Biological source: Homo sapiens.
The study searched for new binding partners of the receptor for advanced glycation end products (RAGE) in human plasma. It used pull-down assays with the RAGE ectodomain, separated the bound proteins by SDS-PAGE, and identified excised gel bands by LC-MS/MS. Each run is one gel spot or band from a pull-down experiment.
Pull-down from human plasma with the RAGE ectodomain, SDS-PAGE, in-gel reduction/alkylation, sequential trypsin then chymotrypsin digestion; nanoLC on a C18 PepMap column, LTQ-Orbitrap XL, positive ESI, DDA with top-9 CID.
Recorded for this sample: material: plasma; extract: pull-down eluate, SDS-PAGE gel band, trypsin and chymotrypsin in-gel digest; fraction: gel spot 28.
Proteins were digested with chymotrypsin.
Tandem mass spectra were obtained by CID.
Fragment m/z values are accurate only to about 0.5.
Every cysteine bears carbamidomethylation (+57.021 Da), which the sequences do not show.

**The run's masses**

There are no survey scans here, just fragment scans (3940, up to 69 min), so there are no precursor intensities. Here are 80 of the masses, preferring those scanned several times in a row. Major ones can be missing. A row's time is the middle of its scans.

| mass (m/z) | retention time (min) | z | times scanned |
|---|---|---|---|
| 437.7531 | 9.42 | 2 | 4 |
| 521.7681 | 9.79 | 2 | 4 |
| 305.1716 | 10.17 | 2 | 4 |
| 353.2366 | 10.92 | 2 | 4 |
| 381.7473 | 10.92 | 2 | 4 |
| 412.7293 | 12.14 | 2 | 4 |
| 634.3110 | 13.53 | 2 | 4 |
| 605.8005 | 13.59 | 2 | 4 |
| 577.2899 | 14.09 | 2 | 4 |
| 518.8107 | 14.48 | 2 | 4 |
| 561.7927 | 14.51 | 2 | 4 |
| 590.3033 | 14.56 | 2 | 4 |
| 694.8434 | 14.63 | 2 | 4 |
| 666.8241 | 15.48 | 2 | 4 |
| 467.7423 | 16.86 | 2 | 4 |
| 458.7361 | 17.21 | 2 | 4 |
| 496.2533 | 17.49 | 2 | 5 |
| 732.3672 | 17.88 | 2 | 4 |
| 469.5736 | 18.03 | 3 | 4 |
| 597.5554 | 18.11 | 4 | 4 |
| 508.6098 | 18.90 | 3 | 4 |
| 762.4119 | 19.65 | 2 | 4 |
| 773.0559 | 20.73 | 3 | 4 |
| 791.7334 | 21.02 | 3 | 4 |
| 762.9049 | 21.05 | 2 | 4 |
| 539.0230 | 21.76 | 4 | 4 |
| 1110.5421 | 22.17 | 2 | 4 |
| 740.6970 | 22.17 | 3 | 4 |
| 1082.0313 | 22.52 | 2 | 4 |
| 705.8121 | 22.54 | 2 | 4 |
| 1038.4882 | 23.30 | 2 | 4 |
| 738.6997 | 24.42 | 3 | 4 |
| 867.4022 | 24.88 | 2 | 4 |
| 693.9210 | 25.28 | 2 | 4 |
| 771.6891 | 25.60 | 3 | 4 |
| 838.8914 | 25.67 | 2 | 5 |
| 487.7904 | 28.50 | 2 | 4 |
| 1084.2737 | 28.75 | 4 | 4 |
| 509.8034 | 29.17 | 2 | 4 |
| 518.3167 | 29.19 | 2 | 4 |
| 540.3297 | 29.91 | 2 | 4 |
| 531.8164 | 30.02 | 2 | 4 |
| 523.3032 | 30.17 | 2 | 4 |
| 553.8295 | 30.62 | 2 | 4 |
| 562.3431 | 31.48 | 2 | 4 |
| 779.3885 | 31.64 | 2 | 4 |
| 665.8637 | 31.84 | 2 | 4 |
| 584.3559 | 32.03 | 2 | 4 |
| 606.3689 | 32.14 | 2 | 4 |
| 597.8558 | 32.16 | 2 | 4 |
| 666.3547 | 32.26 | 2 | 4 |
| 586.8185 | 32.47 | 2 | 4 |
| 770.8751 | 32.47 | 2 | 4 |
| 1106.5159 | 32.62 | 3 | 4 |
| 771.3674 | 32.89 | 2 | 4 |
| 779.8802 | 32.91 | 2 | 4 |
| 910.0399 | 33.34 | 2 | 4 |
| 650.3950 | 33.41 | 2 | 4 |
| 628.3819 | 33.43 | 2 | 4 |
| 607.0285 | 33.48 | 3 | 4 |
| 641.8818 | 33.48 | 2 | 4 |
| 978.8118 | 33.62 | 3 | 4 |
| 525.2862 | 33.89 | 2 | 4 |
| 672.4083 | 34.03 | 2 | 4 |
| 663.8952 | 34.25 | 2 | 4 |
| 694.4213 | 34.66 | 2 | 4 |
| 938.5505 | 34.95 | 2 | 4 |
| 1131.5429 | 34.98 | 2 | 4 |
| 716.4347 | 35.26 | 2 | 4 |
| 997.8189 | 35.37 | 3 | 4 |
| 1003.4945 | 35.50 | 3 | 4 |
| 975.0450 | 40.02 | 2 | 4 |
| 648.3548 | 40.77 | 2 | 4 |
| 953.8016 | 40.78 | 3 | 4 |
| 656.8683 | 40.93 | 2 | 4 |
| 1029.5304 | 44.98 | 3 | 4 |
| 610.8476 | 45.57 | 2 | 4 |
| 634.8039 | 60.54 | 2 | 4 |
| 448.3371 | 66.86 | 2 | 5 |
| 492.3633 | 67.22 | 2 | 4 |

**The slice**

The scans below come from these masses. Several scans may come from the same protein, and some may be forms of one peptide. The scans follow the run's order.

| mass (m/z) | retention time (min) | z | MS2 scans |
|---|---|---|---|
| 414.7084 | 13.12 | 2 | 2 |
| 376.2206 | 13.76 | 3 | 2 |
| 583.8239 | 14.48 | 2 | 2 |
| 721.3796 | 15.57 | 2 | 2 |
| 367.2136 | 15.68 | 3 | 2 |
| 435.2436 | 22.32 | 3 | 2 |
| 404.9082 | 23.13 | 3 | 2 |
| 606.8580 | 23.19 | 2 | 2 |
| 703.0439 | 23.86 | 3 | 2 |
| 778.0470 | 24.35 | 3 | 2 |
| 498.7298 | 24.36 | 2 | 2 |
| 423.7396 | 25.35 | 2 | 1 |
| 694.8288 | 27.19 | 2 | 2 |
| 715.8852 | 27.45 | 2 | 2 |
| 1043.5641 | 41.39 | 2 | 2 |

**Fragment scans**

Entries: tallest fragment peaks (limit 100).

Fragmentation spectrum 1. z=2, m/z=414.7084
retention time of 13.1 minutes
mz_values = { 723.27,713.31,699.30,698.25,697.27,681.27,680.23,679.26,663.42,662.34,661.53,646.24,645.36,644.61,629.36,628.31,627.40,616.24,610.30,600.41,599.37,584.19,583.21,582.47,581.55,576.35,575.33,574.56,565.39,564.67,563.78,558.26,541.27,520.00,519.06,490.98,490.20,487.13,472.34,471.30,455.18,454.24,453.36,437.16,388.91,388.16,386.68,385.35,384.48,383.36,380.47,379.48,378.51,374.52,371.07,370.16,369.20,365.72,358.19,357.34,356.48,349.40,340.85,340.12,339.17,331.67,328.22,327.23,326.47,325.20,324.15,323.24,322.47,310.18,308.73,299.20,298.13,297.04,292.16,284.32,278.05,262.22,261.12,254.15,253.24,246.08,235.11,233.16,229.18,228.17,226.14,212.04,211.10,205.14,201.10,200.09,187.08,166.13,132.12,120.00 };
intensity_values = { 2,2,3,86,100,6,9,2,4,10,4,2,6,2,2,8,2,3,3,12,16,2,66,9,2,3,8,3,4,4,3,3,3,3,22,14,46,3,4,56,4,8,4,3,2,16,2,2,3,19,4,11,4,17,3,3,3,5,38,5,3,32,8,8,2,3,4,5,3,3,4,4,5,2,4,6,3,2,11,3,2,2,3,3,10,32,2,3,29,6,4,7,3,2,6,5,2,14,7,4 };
Candidates: {"VEEPQNL": "90%"}
Protein: Albumin (ALB, P02768)
Annotation: y1 at 132.12; b2-H2O at 211.10; b2 at 229.18; y2 at 246.08; b3 at 358.19; y4-NH3 at 454.24; y4 at 471.30; y4 M+1 at 472.34; b5 at 583.21; b5 M+1 at 584.19; b6-NH3 at 680.23; b6 at 697.27

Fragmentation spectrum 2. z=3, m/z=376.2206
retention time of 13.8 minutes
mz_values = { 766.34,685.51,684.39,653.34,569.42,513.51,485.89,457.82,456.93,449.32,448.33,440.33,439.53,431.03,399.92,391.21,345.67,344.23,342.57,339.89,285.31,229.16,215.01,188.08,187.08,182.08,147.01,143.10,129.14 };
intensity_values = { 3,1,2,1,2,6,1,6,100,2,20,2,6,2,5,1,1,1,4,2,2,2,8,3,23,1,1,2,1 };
Candidates: {"TINQSLLQPL": "25%"}
Protein: Keratin, type II cytoskeletal 1 (KRT1, P04264) (or a close relative), a common contaminant, if the peptide is right
Annotation: a2 at 187.08; b2 at 215.01; b4 at 456.93; b4 M+1 at 457.82

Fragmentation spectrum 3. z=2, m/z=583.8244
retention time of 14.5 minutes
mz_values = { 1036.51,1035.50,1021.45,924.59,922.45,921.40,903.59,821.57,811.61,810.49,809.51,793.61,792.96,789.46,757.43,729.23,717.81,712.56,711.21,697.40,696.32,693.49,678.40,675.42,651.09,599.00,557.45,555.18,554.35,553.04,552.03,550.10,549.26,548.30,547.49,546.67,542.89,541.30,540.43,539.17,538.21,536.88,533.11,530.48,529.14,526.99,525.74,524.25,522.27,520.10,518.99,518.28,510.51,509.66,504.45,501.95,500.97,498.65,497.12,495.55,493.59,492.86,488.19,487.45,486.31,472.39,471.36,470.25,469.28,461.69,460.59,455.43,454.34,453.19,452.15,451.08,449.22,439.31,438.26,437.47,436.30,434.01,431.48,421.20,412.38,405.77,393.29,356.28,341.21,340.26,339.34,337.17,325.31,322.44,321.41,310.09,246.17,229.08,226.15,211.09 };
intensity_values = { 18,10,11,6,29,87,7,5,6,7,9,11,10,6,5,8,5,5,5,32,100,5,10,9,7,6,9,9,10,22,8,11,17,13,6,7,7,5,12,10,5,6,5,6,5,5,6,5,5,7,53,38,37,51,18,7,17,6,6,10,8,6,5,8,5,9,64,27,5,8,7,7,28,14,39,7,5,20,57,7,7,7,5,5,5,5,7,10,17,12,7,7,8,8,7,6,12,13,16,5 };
Compared with scan 1, the neutral mass is about 338.23 Da heavier. Shared peaks include scan 1's y2 and y4. Shifted by that mass: scan 1's b3 to 696.32 (b6 here), b5 to 921.40 (b8 here), b6 to 1035.50 (b9 here).
Candidates: {"KPLVEEPQNL": "99%"}
Protein: Albumin (ALB, P02768)
Annotation: b2 at 226.15; y2-NH3 at 229.08; y2 at 246.17; b3 at 339.34; b4-NH3 at 421.20; b4 at 438.26; b4 M+1 at 439.31; y4 at 471.36; y4 M+1 at 472.39; b9^2+ at 518.28; b5-H2O at 549.26; b6-H2O at 678.40; b6 at 696.32; b6 M+1 at 697.40; y6-H2O at 711.21; y6 at 729.23; b8 at 921.40; b8 M+1 at 922.45; y9-NH3 at 1021.45; b9 at 1035.50

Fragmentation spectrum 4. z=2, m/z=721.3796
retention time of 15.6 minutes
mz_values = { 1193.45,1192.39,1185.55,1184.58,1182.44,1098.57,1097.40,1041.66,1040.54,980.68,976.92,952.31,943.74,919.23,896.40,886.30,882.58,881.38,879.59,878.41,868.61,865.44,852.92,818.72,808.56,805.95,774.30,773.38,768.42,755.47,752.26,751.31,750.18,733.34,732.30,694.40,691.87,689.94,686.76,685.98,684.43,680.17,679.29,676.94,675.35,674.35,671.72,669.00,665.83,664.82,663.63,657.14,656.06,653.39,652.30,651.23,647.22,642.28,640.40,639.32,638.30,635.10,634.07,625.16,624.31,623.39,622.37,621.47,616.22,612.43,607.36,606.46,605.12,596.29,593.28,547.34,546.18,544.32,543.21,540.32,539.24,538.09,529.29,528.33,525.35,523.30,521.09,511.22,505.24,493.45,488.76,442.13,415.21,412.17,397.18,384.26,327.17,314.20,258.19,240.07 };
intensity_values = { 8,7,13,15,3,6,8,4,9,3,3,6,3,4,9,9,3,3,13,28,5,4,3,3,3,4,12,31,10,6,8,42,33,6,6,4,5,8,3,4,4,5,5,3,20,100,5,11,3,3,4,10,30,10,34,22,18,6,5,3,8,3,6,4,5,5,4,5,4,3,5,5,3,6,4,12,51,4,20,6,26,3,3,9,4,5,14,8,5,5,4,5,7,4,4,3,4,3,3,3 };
Candidates: {"QESGPGLVKPSETL": "99%"}
Protein: Immunoglobulin heavy variable 4-39 (IGHV4-39, P01824) (or a close relative)
Annotation: b2-H2O at 240.07; b2 at 258.19; b3-H2O at 327.17; y10^2+ at 521.09; b6-H2O at 538.09; b6-NH3 at 539.24; b6-NH3 M+1 at 540.32; y5 at 546.18; y5 M+1 at 547.34; b7-H2O at 651.23; b7-NH3 at 652.30; b7-NH3 M+1 at 653.39; b13^2+ at 656.06; y6 at 674.35; y6 M+1 at 675.35; b8-NH3 at 751.31; b8-NH3 M+1 at 752.26; y7-H2O at 755.47; b8 at 768.42; y7 at 773.38; y7 M+1 at 774.30; b9-H2O at 878.41; b9-H2O M+1 at 879.59; b9 at 896.40; y10 at 1040.54; y10 M+1 at 1041.66; y12 at 1184.58; y12 M+1 at 1185.55

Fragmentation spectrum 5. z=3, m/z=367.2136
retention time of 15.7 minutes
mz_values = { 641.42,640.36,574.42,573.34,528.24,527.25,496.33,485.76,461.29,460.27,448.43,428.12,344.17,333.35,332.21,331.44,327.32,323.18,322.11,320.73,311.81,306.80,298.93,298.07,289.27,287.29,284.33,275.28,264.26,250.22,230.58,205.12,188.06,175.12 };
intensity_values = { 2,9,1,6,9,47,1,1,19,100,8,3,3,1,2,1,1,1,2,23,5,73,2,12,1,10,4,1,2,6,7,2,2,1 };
Candidates: {"SPKDVLVRW": "98%"}
Protein: Immunoglobulin heavy constant alpha 1 (IGHA1, P01876) (or a close relative)
Annotation: y3^2+ at 230.58; y4^2+ at 287.29; b6-H2O^2+ at 311.81; b6^2+ at 320.73; y2-NH3 at 344.17; b4 at 428.12; b8^2+ at 448.43; y3 at 460.27; y3 M+1 at 461.29; b5 at 527.25; b5 M+1 at 528.24; y4 at 573.34; y4 M+1 at 574.42; b6 at 640.36; b6 M+1 at 641.42

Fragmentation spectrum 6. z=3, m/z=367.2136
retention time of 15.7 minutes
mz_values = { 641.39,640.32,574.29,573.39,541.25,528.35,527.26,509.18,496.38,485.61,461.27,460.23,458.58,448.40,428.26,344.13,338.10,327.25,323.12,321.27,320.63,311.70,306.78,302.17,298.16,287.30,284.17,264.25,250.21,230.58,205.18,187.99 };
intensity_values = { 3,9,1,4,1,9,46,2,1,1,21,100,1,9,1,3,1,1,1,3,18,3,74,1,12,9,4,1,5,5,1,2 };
The same precursor as scan 5 and at about the same time. Recurring here: that scan's b5, b6, b6^2+, b8^2+, y3, y3^2+, y4 and y4^2+.
Candidates: {"SPKDVLVRW": "99%"}
Protein: Immunoglobulin heavy constant alpha 1 (IGHA1, P01876) (or a close relative)
Annotation: y3^2+ at 230.58; y4^2+ at 287.30; b6-H2O^2+ at 311.70; b6^2+ at 320.63; y2-NH3 at 344.13; b4 at 428.26; b8^2+ at 448.40; y3 at 460.23; y3 M+1 at 461.27; b5 at 527.26; b5 M+1 at 528.35; y4 at 573.39; y4 M+1 at 574.29; b6 at 640.32; b6 M+1 at 641.39

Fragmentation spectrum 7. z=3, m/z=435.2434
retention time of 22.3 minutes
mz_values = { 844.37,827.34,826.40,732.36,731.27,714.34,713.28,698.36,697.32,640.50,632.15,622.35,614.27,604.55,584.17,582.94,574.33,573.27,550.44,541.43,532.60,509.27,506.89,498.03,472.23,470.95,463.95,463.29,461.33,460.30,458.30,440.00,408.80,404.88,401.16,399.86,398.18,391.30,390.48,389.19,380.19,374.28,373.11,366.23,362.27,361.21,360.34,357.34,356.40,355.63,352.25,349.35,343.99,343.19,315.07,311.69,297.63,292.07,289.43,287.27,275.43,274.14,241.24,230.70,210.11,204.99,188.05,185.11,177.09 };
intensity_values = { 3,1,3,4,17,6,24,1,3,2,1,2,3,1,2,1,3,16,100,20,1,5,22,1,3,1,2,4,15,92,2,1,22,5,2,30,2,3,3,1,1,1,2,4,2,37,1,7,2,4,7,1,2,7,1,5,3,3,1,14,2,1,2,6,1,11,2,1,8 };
Against scan 5, the neutral mass is about 204.09 Da heavier. Recurring here: scan 5's y3, y3^2+, y4 and y4^2+. Shifted by that mass: scan 5's b5 to 731.27 (b7 here), b6 to 844.37 (b8 here).
Candidates: {"GFSPKDVLVRW": "99%"}
Protein: Immunoglobulin heavy constant alpha 1 (IGHA1, P01876) (or a close relative)
Annotation: a2 at 177.09; y1 or b2 at 204.99; y3^2+ at 230.70; y4^2+ at 287.27; b3 at 292.07; y2-H2O at 343.19; y2 at 361.21; y2 M+1 at 362.27; b7^2+ at 366.23; y3 at 460.30; y3 M+1 at 461.33; b9^2+ at 472.23; y8^2+ at 506.89; b10-H2O^2+ or y9-H2O^2+ at 541.43; y9^2+ or b10^2+ at 550.44; y4 at 573.27; y4 M+1 at 574.33; b7-H2O at 713.28; b7-H2O M+1 at 714.34; b7 at 731.27; b7 M+1 at 732.36; b8-H2O at 826.40; b8-H2O M+1 at 827.34; b8 at 844.37

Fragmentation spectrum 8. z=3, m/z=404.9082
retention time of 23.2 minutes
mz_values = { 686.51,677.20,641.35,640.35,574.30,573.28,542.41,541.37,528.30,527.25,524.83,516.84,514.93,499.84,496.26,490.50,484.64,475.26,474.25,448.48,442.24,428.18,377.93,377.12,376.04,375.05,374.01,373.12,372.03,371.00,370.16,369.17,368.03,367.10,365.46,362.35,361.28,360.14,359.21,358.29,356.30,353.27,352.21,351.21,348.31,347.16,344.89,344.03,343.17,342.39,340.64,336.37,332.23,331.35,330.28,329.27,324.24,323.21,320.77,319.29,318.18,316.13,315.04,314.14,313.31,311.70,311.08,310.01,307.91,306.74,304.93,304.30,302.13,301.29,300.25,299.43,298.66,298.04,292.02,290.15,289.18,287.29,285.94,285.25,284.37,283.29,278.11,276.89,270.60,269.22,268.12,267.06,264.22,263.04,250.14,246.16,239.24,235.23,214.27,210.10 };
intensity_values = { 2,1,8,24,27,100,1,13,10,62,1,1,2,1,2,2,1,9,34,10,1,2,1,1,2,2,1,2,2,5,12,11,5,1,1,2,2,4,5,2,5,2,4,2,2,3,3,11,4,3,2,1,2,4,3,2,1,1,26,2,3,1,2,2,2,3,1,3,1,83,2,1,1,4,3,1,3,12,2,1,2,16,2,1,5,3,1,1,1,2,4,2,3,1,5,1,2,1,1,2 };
Relative to scan 5, the neutral mass is about 113.08 Da heavier. Shared peaks include that scan's b4, b5, b6, b6^2+ and b8^2+. Shifted by that mass, divided by the ion's charge: that scan's y3 to 573.28 (y4 here), y3^2+ to 287.29 (y4^2+ here), y4 to 686.51 (y5 here), y4^2+ to 344.03 (y5^2+ here).
Candidates: {"SPKDVLVRWL": "99%"}
Protein: Immunoglobulin heavy constant alpha 1 (IGHA1, P01876) (or a close relative)
Annotation: y4^2+ at 287.29; y2 at 318.18; b6^2+ at 320.77; y5^2+ at 344.03; b4 at 428.18; b8^2+ at 448.48; y3 at 474.25; y3 M+1 at 475.26; b5 at 527.25; b5 M+1 at 528.30; b9^2+ at 541.37; y4 at 573.28; y4 M+1 at 574.30; b6 at 640.35; b6 M+1 at 641.35; y5 at 686.51

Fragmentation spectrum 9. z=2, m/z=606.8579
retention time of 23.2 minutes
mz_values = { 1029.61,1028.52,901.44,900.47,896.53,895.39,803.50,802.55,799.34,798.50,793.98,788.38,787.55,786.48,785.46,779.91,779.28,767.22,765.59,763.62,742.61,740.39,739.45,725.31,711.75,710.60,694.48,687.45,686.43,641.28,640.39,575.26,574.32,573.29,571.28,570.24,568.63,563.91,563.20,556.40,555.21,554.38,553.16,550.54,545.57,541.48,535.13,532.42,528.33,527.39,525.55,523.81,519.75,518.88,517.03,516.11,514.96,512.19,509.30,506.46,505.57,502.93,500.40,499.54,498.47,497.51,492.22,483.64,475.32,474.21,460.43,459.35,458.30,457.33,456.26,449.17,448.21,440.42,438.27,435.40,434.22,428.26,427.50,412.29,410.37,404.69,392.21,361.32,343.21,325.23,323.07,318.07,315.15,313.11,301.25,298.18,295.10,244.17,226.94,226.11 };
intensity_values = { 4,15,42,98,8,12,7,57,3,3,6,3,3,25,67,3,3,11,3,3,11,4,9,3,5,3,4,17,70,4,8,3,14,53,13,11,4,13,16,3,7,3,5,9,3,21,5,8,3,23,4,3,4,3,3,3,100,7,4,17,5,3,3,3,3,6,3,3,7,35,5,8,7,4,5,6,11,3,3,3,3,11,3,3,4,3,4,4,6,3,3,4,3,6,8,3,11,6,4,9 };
Same neutral mass as scan 8, in a different charge state and at about the same time. Shared peaks include scan 8's b4, b6, b8^2+, b9^2+, y2, y3, y4 and y5.
Candidates: {"SPKDVLVRWL": "99%"}
Protein: Immunoglobulin heavy constant alpha 1 (IGHA1, P01876) (or a close relative)
Annotation: b3-H2O at 295.10; b3 at 313.11; y2 at 318.07; b4 at 428.26; b8^2+ at 448.21; y3-H2O at 456.26; y3 at 474.21; y3 M+1 at 475.32; b5-H2O at 509.30; y8^2+ at 514.96; b9^2+ at 541.48; y9^2+ at 563.20; y4 at 573.29; y4 M+1 at 574.32; b6 at 640.39; b6 M+1 at 641.28; y5 at 686.43; y5 M+1 at 687.45; b7 at 739.45; b7 M+1 at 740.39; y6 at 785.46; y6 M+1 at 786.48; b8 at 895.39; b8 M+1 at 896.53; y7 at 900.47; y7 M+1 at 901.44; y8 at 1028.52; y8 M+1 at 1029.61

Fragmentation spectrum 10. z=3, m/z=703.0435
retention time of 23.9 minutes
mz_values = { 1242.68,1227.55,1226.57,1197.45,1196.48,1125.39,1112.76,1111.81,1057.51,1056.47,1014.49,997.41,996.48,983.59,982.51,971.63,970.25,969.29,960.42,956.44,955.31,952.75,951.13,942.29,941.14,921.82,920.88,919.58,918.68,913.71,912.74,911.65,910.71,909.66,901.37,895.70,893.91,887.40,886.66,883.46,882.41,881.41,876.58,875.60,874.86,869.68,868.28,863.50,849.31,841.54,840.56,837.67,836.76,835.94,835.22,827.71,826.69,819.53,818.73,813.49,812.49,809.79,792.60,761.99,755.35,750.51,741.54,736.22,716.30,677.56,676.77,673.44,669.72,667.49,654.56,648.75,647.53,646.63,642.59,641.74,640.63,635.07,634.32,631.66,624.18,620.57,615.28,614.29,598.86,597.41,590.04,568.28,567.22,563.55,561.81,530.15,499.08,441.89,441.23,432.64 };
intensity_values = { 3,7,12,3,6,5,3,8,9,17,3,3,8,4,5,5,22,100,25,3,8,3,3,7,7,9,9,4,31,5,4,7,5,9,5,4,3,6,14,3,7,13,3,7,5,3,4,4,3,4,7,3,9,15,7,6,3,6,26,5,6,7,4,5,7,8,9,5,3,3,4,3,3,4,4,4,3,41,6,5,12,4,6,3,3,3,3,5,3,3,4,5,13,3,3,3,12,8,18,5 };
Candidates: {"AVTSILRVAAEDWKKGDTF": "99%"}
Protein: Immunoglobulin heavy constant alpha 1 (IGHA1, P01876)
Annotation: y7^2+ at 441.23; y8^2+ at 499.08; y5 at 567.22; y5 M+1 at 568.28; y17^3+ at 646.63; b7 at 741.54; y14^2+ at 818.73; b8 at 840.56; b8 M+1 at 841.54; y7 at 881.41; y7 M+1 at 882.41; y16-H2O^2+ at 909.66; b9 at 911.65; b9 M+1 at 912.74; y16^2+ at 918.68; b17^2+ at 920.88; y17^2+ at 969.29; b10 at 982.51; b10 M+1 at 983.59; y8 at 996.48; y8 M+1 at 997.41; y10 at 1196.48; y10 M+1 at 1197.45; b12 at 1226.57; b12 M+1 at 1227.55

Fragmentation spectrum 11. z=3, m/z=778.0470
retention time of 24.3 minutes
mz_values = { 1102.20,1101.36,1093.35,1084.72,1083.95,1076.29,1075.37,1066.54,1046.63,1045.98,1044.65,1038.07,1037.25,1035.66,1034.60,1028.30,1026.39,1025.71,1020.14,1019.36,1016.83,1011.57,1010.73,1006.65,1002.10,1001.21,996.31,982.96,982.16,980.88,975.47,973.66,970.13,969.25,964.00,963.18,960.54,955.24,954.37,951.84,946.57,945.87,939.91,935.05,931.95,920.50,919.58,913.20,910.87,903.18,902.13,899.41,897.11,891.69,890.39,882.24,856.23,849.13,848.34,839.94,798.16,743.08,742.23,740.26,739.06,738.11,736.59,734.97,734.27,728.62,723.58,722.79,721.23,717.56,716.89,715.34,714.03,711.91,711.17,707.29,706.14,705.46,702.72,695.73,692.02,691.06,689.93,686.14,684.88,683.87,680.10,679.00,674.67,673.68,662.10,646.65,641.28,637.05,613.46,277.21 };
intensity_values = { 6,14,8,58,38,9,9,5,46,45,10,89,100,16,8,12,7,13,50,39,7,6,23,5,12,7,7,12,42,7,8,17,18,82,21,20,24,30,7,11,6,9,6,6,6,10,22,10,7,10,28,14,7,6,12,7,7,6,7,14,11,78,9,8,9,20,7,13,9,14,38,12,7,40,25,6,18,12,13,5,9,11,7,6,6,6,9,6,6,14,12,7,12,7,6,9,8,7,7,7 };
Candidates: {"LQQCPFEDHVKLVNEVTEF": "99%"}
Protein: Albumin (ALB, P02768)
Annotation: y2-H2O at 277.21; y12^2+ at 715.34; b13^2+ at 798.16; y15^2+ at 902.13; b15^2+ at 919.58; b16^2+ at 969.25; y16^2+ at 982.16; b17-H2O^2+ at 1010.73; b17^2+ at 1019.36; y17^2+ at 1045.98; b18^2+ at 1083.95

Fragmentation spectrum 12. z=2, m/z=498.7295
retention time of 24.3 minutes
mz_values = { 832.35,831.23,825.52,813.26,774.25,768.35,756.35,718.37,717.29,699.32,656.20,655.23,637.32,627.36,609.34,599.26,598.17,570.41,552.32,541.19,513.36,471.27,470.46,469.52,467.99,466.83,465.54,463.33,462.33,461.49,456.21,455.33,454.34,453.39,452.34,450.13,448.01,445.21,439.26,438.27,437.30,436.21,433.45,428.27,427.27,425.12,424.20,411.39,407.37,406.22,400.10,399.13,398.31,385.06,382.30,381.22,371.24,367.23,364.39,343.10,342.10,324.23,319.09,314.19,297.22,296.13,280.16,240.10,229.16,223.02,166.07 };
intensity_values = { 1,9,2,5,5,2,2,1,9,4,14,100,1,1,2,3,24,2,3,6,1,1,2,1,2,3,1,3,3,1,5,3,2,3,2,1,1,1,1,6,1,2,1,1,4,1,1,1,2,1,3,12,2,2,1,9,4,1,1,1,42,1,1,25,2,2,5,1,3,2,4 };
Candidates: {"GGGGIGGGGFGGF": "99%"}
Protein: Keratin, type II cytoskeletal 1 (KRT1, P04264) (or a close relative), a common contaminant
Annotation: y1 at 166.07; y2 at 223.02; b4 at 229.16; y3 at 280.16; a5 at 314.19; b5 at 342.10; a6 at 371.24; b6-H2O at 381.22; b6-H2O M+1 at 382.30; b6 at 399.13; b6 M+1 at 400.10; y4 at 427.27; y4 M+1 at 428.27; b7-H2O at 438.27; b7-H2O M+1 at 439.26; b7 at 456.21; y6 at 541.19; b9-H2O at 552.32; y7 at 598.17; y7 M+1 at 599.26; y8 at 655.23; y8 M+1 at 656.20; b10-H2O at 699.32; b10 at 717.29; b10 M+1 at 718.37; b11-H2O at 756.35; b11 at 774.25; b12-H2O at 813.26; b12 at 831.23; b12 M+1 at 832.35

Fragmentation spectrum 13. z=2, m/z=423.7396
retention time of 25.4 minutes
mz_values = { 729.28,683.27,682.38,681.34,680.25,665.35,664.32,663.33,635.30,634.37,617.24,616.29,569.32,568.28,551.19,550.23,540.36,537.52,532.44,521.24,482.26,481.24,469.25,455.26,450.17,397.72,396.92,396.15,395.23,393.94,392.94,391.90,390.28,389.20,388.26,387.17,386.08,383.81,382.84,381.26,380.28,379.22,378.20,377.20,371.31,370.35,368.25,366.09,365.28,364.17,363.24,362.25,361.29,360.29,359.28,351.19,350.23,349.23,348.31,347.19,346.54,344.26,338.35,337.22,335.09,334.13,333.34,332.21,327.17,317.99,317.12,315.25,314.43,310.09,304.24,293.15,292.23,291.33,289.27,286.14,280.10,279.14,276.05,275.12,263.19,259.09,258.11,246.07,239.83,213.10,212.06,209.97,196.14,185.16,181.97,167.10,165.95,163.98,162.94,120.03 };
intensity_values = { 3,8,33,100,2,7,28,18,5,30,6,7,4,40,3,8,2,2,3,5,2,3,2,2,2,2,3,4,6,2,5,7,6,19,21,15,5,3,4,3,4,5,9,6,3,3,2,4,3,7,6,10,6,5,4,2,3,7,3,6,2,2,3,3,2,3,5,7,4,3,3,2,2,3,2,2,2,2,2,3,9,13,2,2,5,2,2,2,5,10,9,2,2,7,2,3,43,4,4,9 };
Candidates: {"VLPNGSLF": "99%"}
Protein: Advanced glycosylation end product-specific receptor (AGER, Q15109)
Annotation: immonium F at 120.03; y1 at 165.95; a2 at 185.16; b2 at 213.10; y2 at 279.14; b3 at 310.09; y3 at 366.09; b5 at 481.24; b6-H2O at 550.23; b6 at 568.28; b6 M+1 at 569.32; y6-H2O at 616.29; y6 at 634.37; y6 M+1 at 635.30; b7-H2O at 663.33; b7-NH3 at 664.32; b7-NH3 M+1 at 665.35; b7 at 681.34; b7 M+1 at 682.38

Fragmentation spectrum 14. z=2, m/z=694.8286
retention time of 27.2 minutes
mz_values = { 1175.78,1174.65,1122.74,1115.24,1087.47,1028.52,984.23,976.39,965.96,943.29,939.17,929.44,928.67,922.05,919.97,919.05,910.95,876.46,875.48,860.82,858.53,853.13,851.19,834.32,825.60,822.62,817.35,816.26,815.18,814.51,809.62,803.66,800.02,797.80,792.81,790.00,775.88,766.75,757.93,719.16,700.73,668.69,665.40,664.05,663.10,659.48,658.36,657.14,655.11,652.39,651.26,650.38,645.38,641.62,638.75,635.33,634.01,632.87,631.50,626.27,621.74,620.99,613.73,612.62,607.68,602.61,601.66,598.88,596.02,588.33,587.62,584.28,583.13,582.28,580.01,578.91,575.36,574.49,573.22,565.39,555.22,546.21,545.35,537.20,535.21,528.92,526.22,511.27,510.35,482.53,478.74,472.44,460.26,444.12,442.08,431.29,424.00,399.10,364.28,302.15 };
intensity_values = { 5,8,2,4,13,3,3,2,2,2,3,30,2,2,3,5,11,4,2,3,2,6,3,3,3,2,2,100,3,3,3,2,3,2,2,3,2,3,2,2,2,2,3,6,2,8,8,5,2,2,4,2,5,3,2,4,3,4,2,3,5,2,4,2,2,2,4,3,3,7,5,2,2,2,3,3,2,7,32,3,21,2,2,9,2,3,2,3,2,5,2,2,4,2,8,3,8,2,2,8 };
Candidates: {"SVSSVLPGCAEPW": "99%"}
Protein: Immunoglobulin heavy constant alpha 1 (IGHA1, P01876)
Annotation: y2 at 302.15; y3 at 431.29; b5-H2O at 442.08; b5 at 460.26; b6-H2O at 555.22; b6 at 573.22; y6 at 719.16; y7 at 816.26; y7 M+1 at 817.35; y8 at 929.44; y9 at 1028.52; b11 at 1087.47

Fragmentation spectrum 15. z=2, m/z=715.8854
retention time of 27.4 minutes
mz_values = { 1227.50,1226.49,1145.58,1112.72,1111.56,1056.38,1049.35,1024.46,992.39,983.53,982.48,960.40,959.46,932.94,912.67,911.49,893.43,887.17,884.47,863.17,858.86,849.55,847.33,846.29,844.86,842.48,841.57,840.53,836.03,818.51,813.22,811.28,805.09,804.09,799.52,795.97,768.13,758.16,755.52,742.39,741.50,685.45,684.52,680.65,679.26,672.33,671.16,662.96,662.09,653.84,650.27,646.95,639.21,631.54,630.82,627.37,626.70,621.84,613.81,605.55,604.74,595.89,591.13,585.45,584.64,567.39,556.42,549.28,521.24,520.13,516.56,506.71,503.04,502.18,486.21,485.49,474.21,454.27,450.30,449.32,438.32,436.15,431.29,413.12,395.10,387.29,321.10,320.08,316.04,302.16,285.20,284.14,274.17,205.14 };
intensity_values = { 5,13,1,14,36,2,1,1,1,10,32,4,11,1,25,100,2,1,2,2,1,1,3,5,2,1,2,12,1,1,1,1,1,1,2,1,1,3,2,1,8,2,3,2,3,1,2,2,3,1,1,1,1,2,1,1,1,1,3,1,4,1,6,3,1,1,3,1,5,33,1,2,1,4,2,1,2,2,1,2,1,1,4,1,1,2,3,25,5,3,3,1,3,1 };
Compared with scan 10, this peptide measures about 676.35 Da lighter. The peaks in common include that scan's b7, b8, b9, b10 and b12. Moved by the same mass: scan 10's y8 to 320.08 (y2 here), y10 to 520.13 (y4 here).
Candidates: {"AVTSILRVAAEDW": "99%"}
Protein: Immunoglobulin heavy constant alpha 1 (IGHA1, P01876) (or a close relative)
Annotation: y2-H2O at 302.16; y2 at 320.08; b5-H2O at 454.27; y4-H2O at 502.18; y4-H2O M+1 at 503.04; y4 at 520.13; y4 M+1 at 521.24; y5 at 591.13; b12^2+ at 613.81; b7 at 741.50; b7 M+1 at 742.39; b8 at 840.53; b8 M+1 at 841.57; y7 at 846.29; y7 M+1 at 847.33; b9 at 911.49; b9 M+1 at 912.67; y8 at 959.46; y8 M+1 at 960.40; b10 at 982.48; b10 M+1 at 983.53; b11 at 1111.56; b11 M+1 at 1112.72; b12 at 1226.49; b12 M+1 at 1227.50

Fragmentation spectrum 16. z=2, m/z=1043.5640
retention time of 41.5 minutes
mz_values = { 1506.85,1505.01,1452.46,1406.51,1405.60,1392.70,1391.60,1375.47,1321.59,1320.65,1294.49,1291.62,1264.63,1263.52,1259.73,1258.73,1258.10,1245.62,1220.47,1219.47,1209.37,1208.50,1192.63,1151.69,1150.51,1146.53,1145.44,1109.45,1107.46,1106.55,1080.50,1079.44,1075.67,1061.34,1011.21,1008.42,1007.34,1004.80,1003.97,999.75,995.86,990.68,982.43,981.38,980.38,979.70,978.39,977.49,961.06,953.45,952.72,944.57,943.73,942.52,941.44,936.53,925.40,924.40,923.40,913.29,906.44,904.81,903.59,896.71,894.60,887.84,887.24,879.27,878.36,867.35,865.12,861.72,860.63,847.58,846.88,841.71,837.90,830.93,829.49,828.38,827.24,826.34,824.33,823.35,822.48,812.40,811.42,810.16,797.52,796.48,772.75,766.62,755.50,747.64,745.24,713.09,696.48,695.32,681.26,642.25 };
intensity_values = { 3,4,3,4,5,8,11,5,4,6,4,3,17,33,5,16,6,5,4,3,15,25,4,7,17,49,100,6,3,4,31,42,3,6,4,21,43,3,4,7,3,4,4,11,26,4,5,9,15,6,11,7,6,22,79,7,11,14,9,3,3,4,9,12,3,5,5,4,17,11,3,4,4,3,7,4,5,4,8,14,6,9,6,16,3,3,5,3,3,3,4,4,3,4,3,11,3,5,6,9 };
Candidates: {"VLPNGSLFLPAVGIQDEGIF": "90%", "HLETDSLALVALGALDTALY": "5%"}
Different peptides fit this precursor.
Protein: Advanced glycosylation end product-specific receptor (AGER, Q15109)
Annotation under the best match: b7 at 681.26; b8-NH3 at 811.42; b8-NH3 M+1 at 812.40; b8 at 828.38; b8 M+1 at 829.49; y8 at 878.36; y8 M+1 at 879.27; b9-H2O at 923.40; b9-NH3 at 924.40; b9 at 941.44; b9 M+1 at 942.52; y9 at 977.49; y9 M+1 at 978.39; y11 at 1145.44; y11 M+1 at 1146.53; b12 at 1208.50; b12 M+1 at 1209.37; y12 at 1258.73; y12 M+1 at 1259.73; y13 at 1405.60; y13 M+1 at 1406.51; b15 at 1506.85

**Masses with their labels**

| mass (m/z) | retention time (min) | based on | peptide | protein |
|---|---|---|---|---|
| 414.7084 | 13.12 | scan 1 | VEEPQNL | ALB |
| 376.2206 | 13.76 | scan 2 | TINQSLLQPL (only a guess) | KRT1 (or a close relative), a contaminant, if the peptide is right |
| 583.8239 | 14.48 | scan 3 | KPLVEEPQNL | ALB |
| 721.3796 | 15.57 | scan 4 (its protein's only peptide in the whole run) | QESGPGLVKPSETL | IGHV4-39 (or a close relative) (rests on one peptide) |
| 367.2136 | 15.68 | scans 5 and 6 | SPKDVLVRW | IGHA1 (or a close relative) |
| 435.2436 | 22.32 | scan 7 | GFSPKDVLVRW | IGHA1 (or a close relative) |
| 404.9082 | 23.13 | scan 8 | SPKDVLVRWL | IGHA1 (or a close relative) |
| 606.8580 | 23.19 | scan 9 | SPKDVLVRWL | IGHA1 (or a close relative) |
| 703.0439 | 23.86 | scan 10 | AVTSILRVAAEDWKKGDTF | IGHA1 |
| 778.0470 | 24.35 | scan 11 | LQQCPFEDHVKLVNEVTEF | ALB |
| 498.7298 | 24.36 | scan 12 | GGGGIGGGGFGGF | KRT1 (or a close relative), a contaminant |
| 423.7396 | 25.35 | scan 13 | VLPNGSLF | AGER |
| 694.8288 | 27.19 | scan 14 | SVSSVLPGCAEPW | IGHA1 |
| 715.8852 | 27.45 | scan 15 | AVTSILRVAAEDW | IGHA1 (or a close relative) |
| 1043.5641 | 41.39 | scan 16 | VLPNGSLFLPAVGIQDEGIF | AGER |

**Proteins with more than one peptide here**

- Scans 1, 3 and 11: 3 peptides of Albumin (ALB, P02768). These scans cover residues 55-73 and 402-411 of its 609 residues.
- Scans 5, 6, 7, 8, 9, 10, 14 and 15: 6 peptides of Immunoglobulin heavy constant alpha 1 (IGHA1, P01876). These scans cover residues 184-196, 254-265 and 293-311 of its 398 residues. 4 of the peptides could also come from a close relative.
- Scans 13 and 16: 2 peptides of Advanced glycosylation end product-specific receptor (AGER, Q15109). These scans cover residues 78-97 of its 404 residues.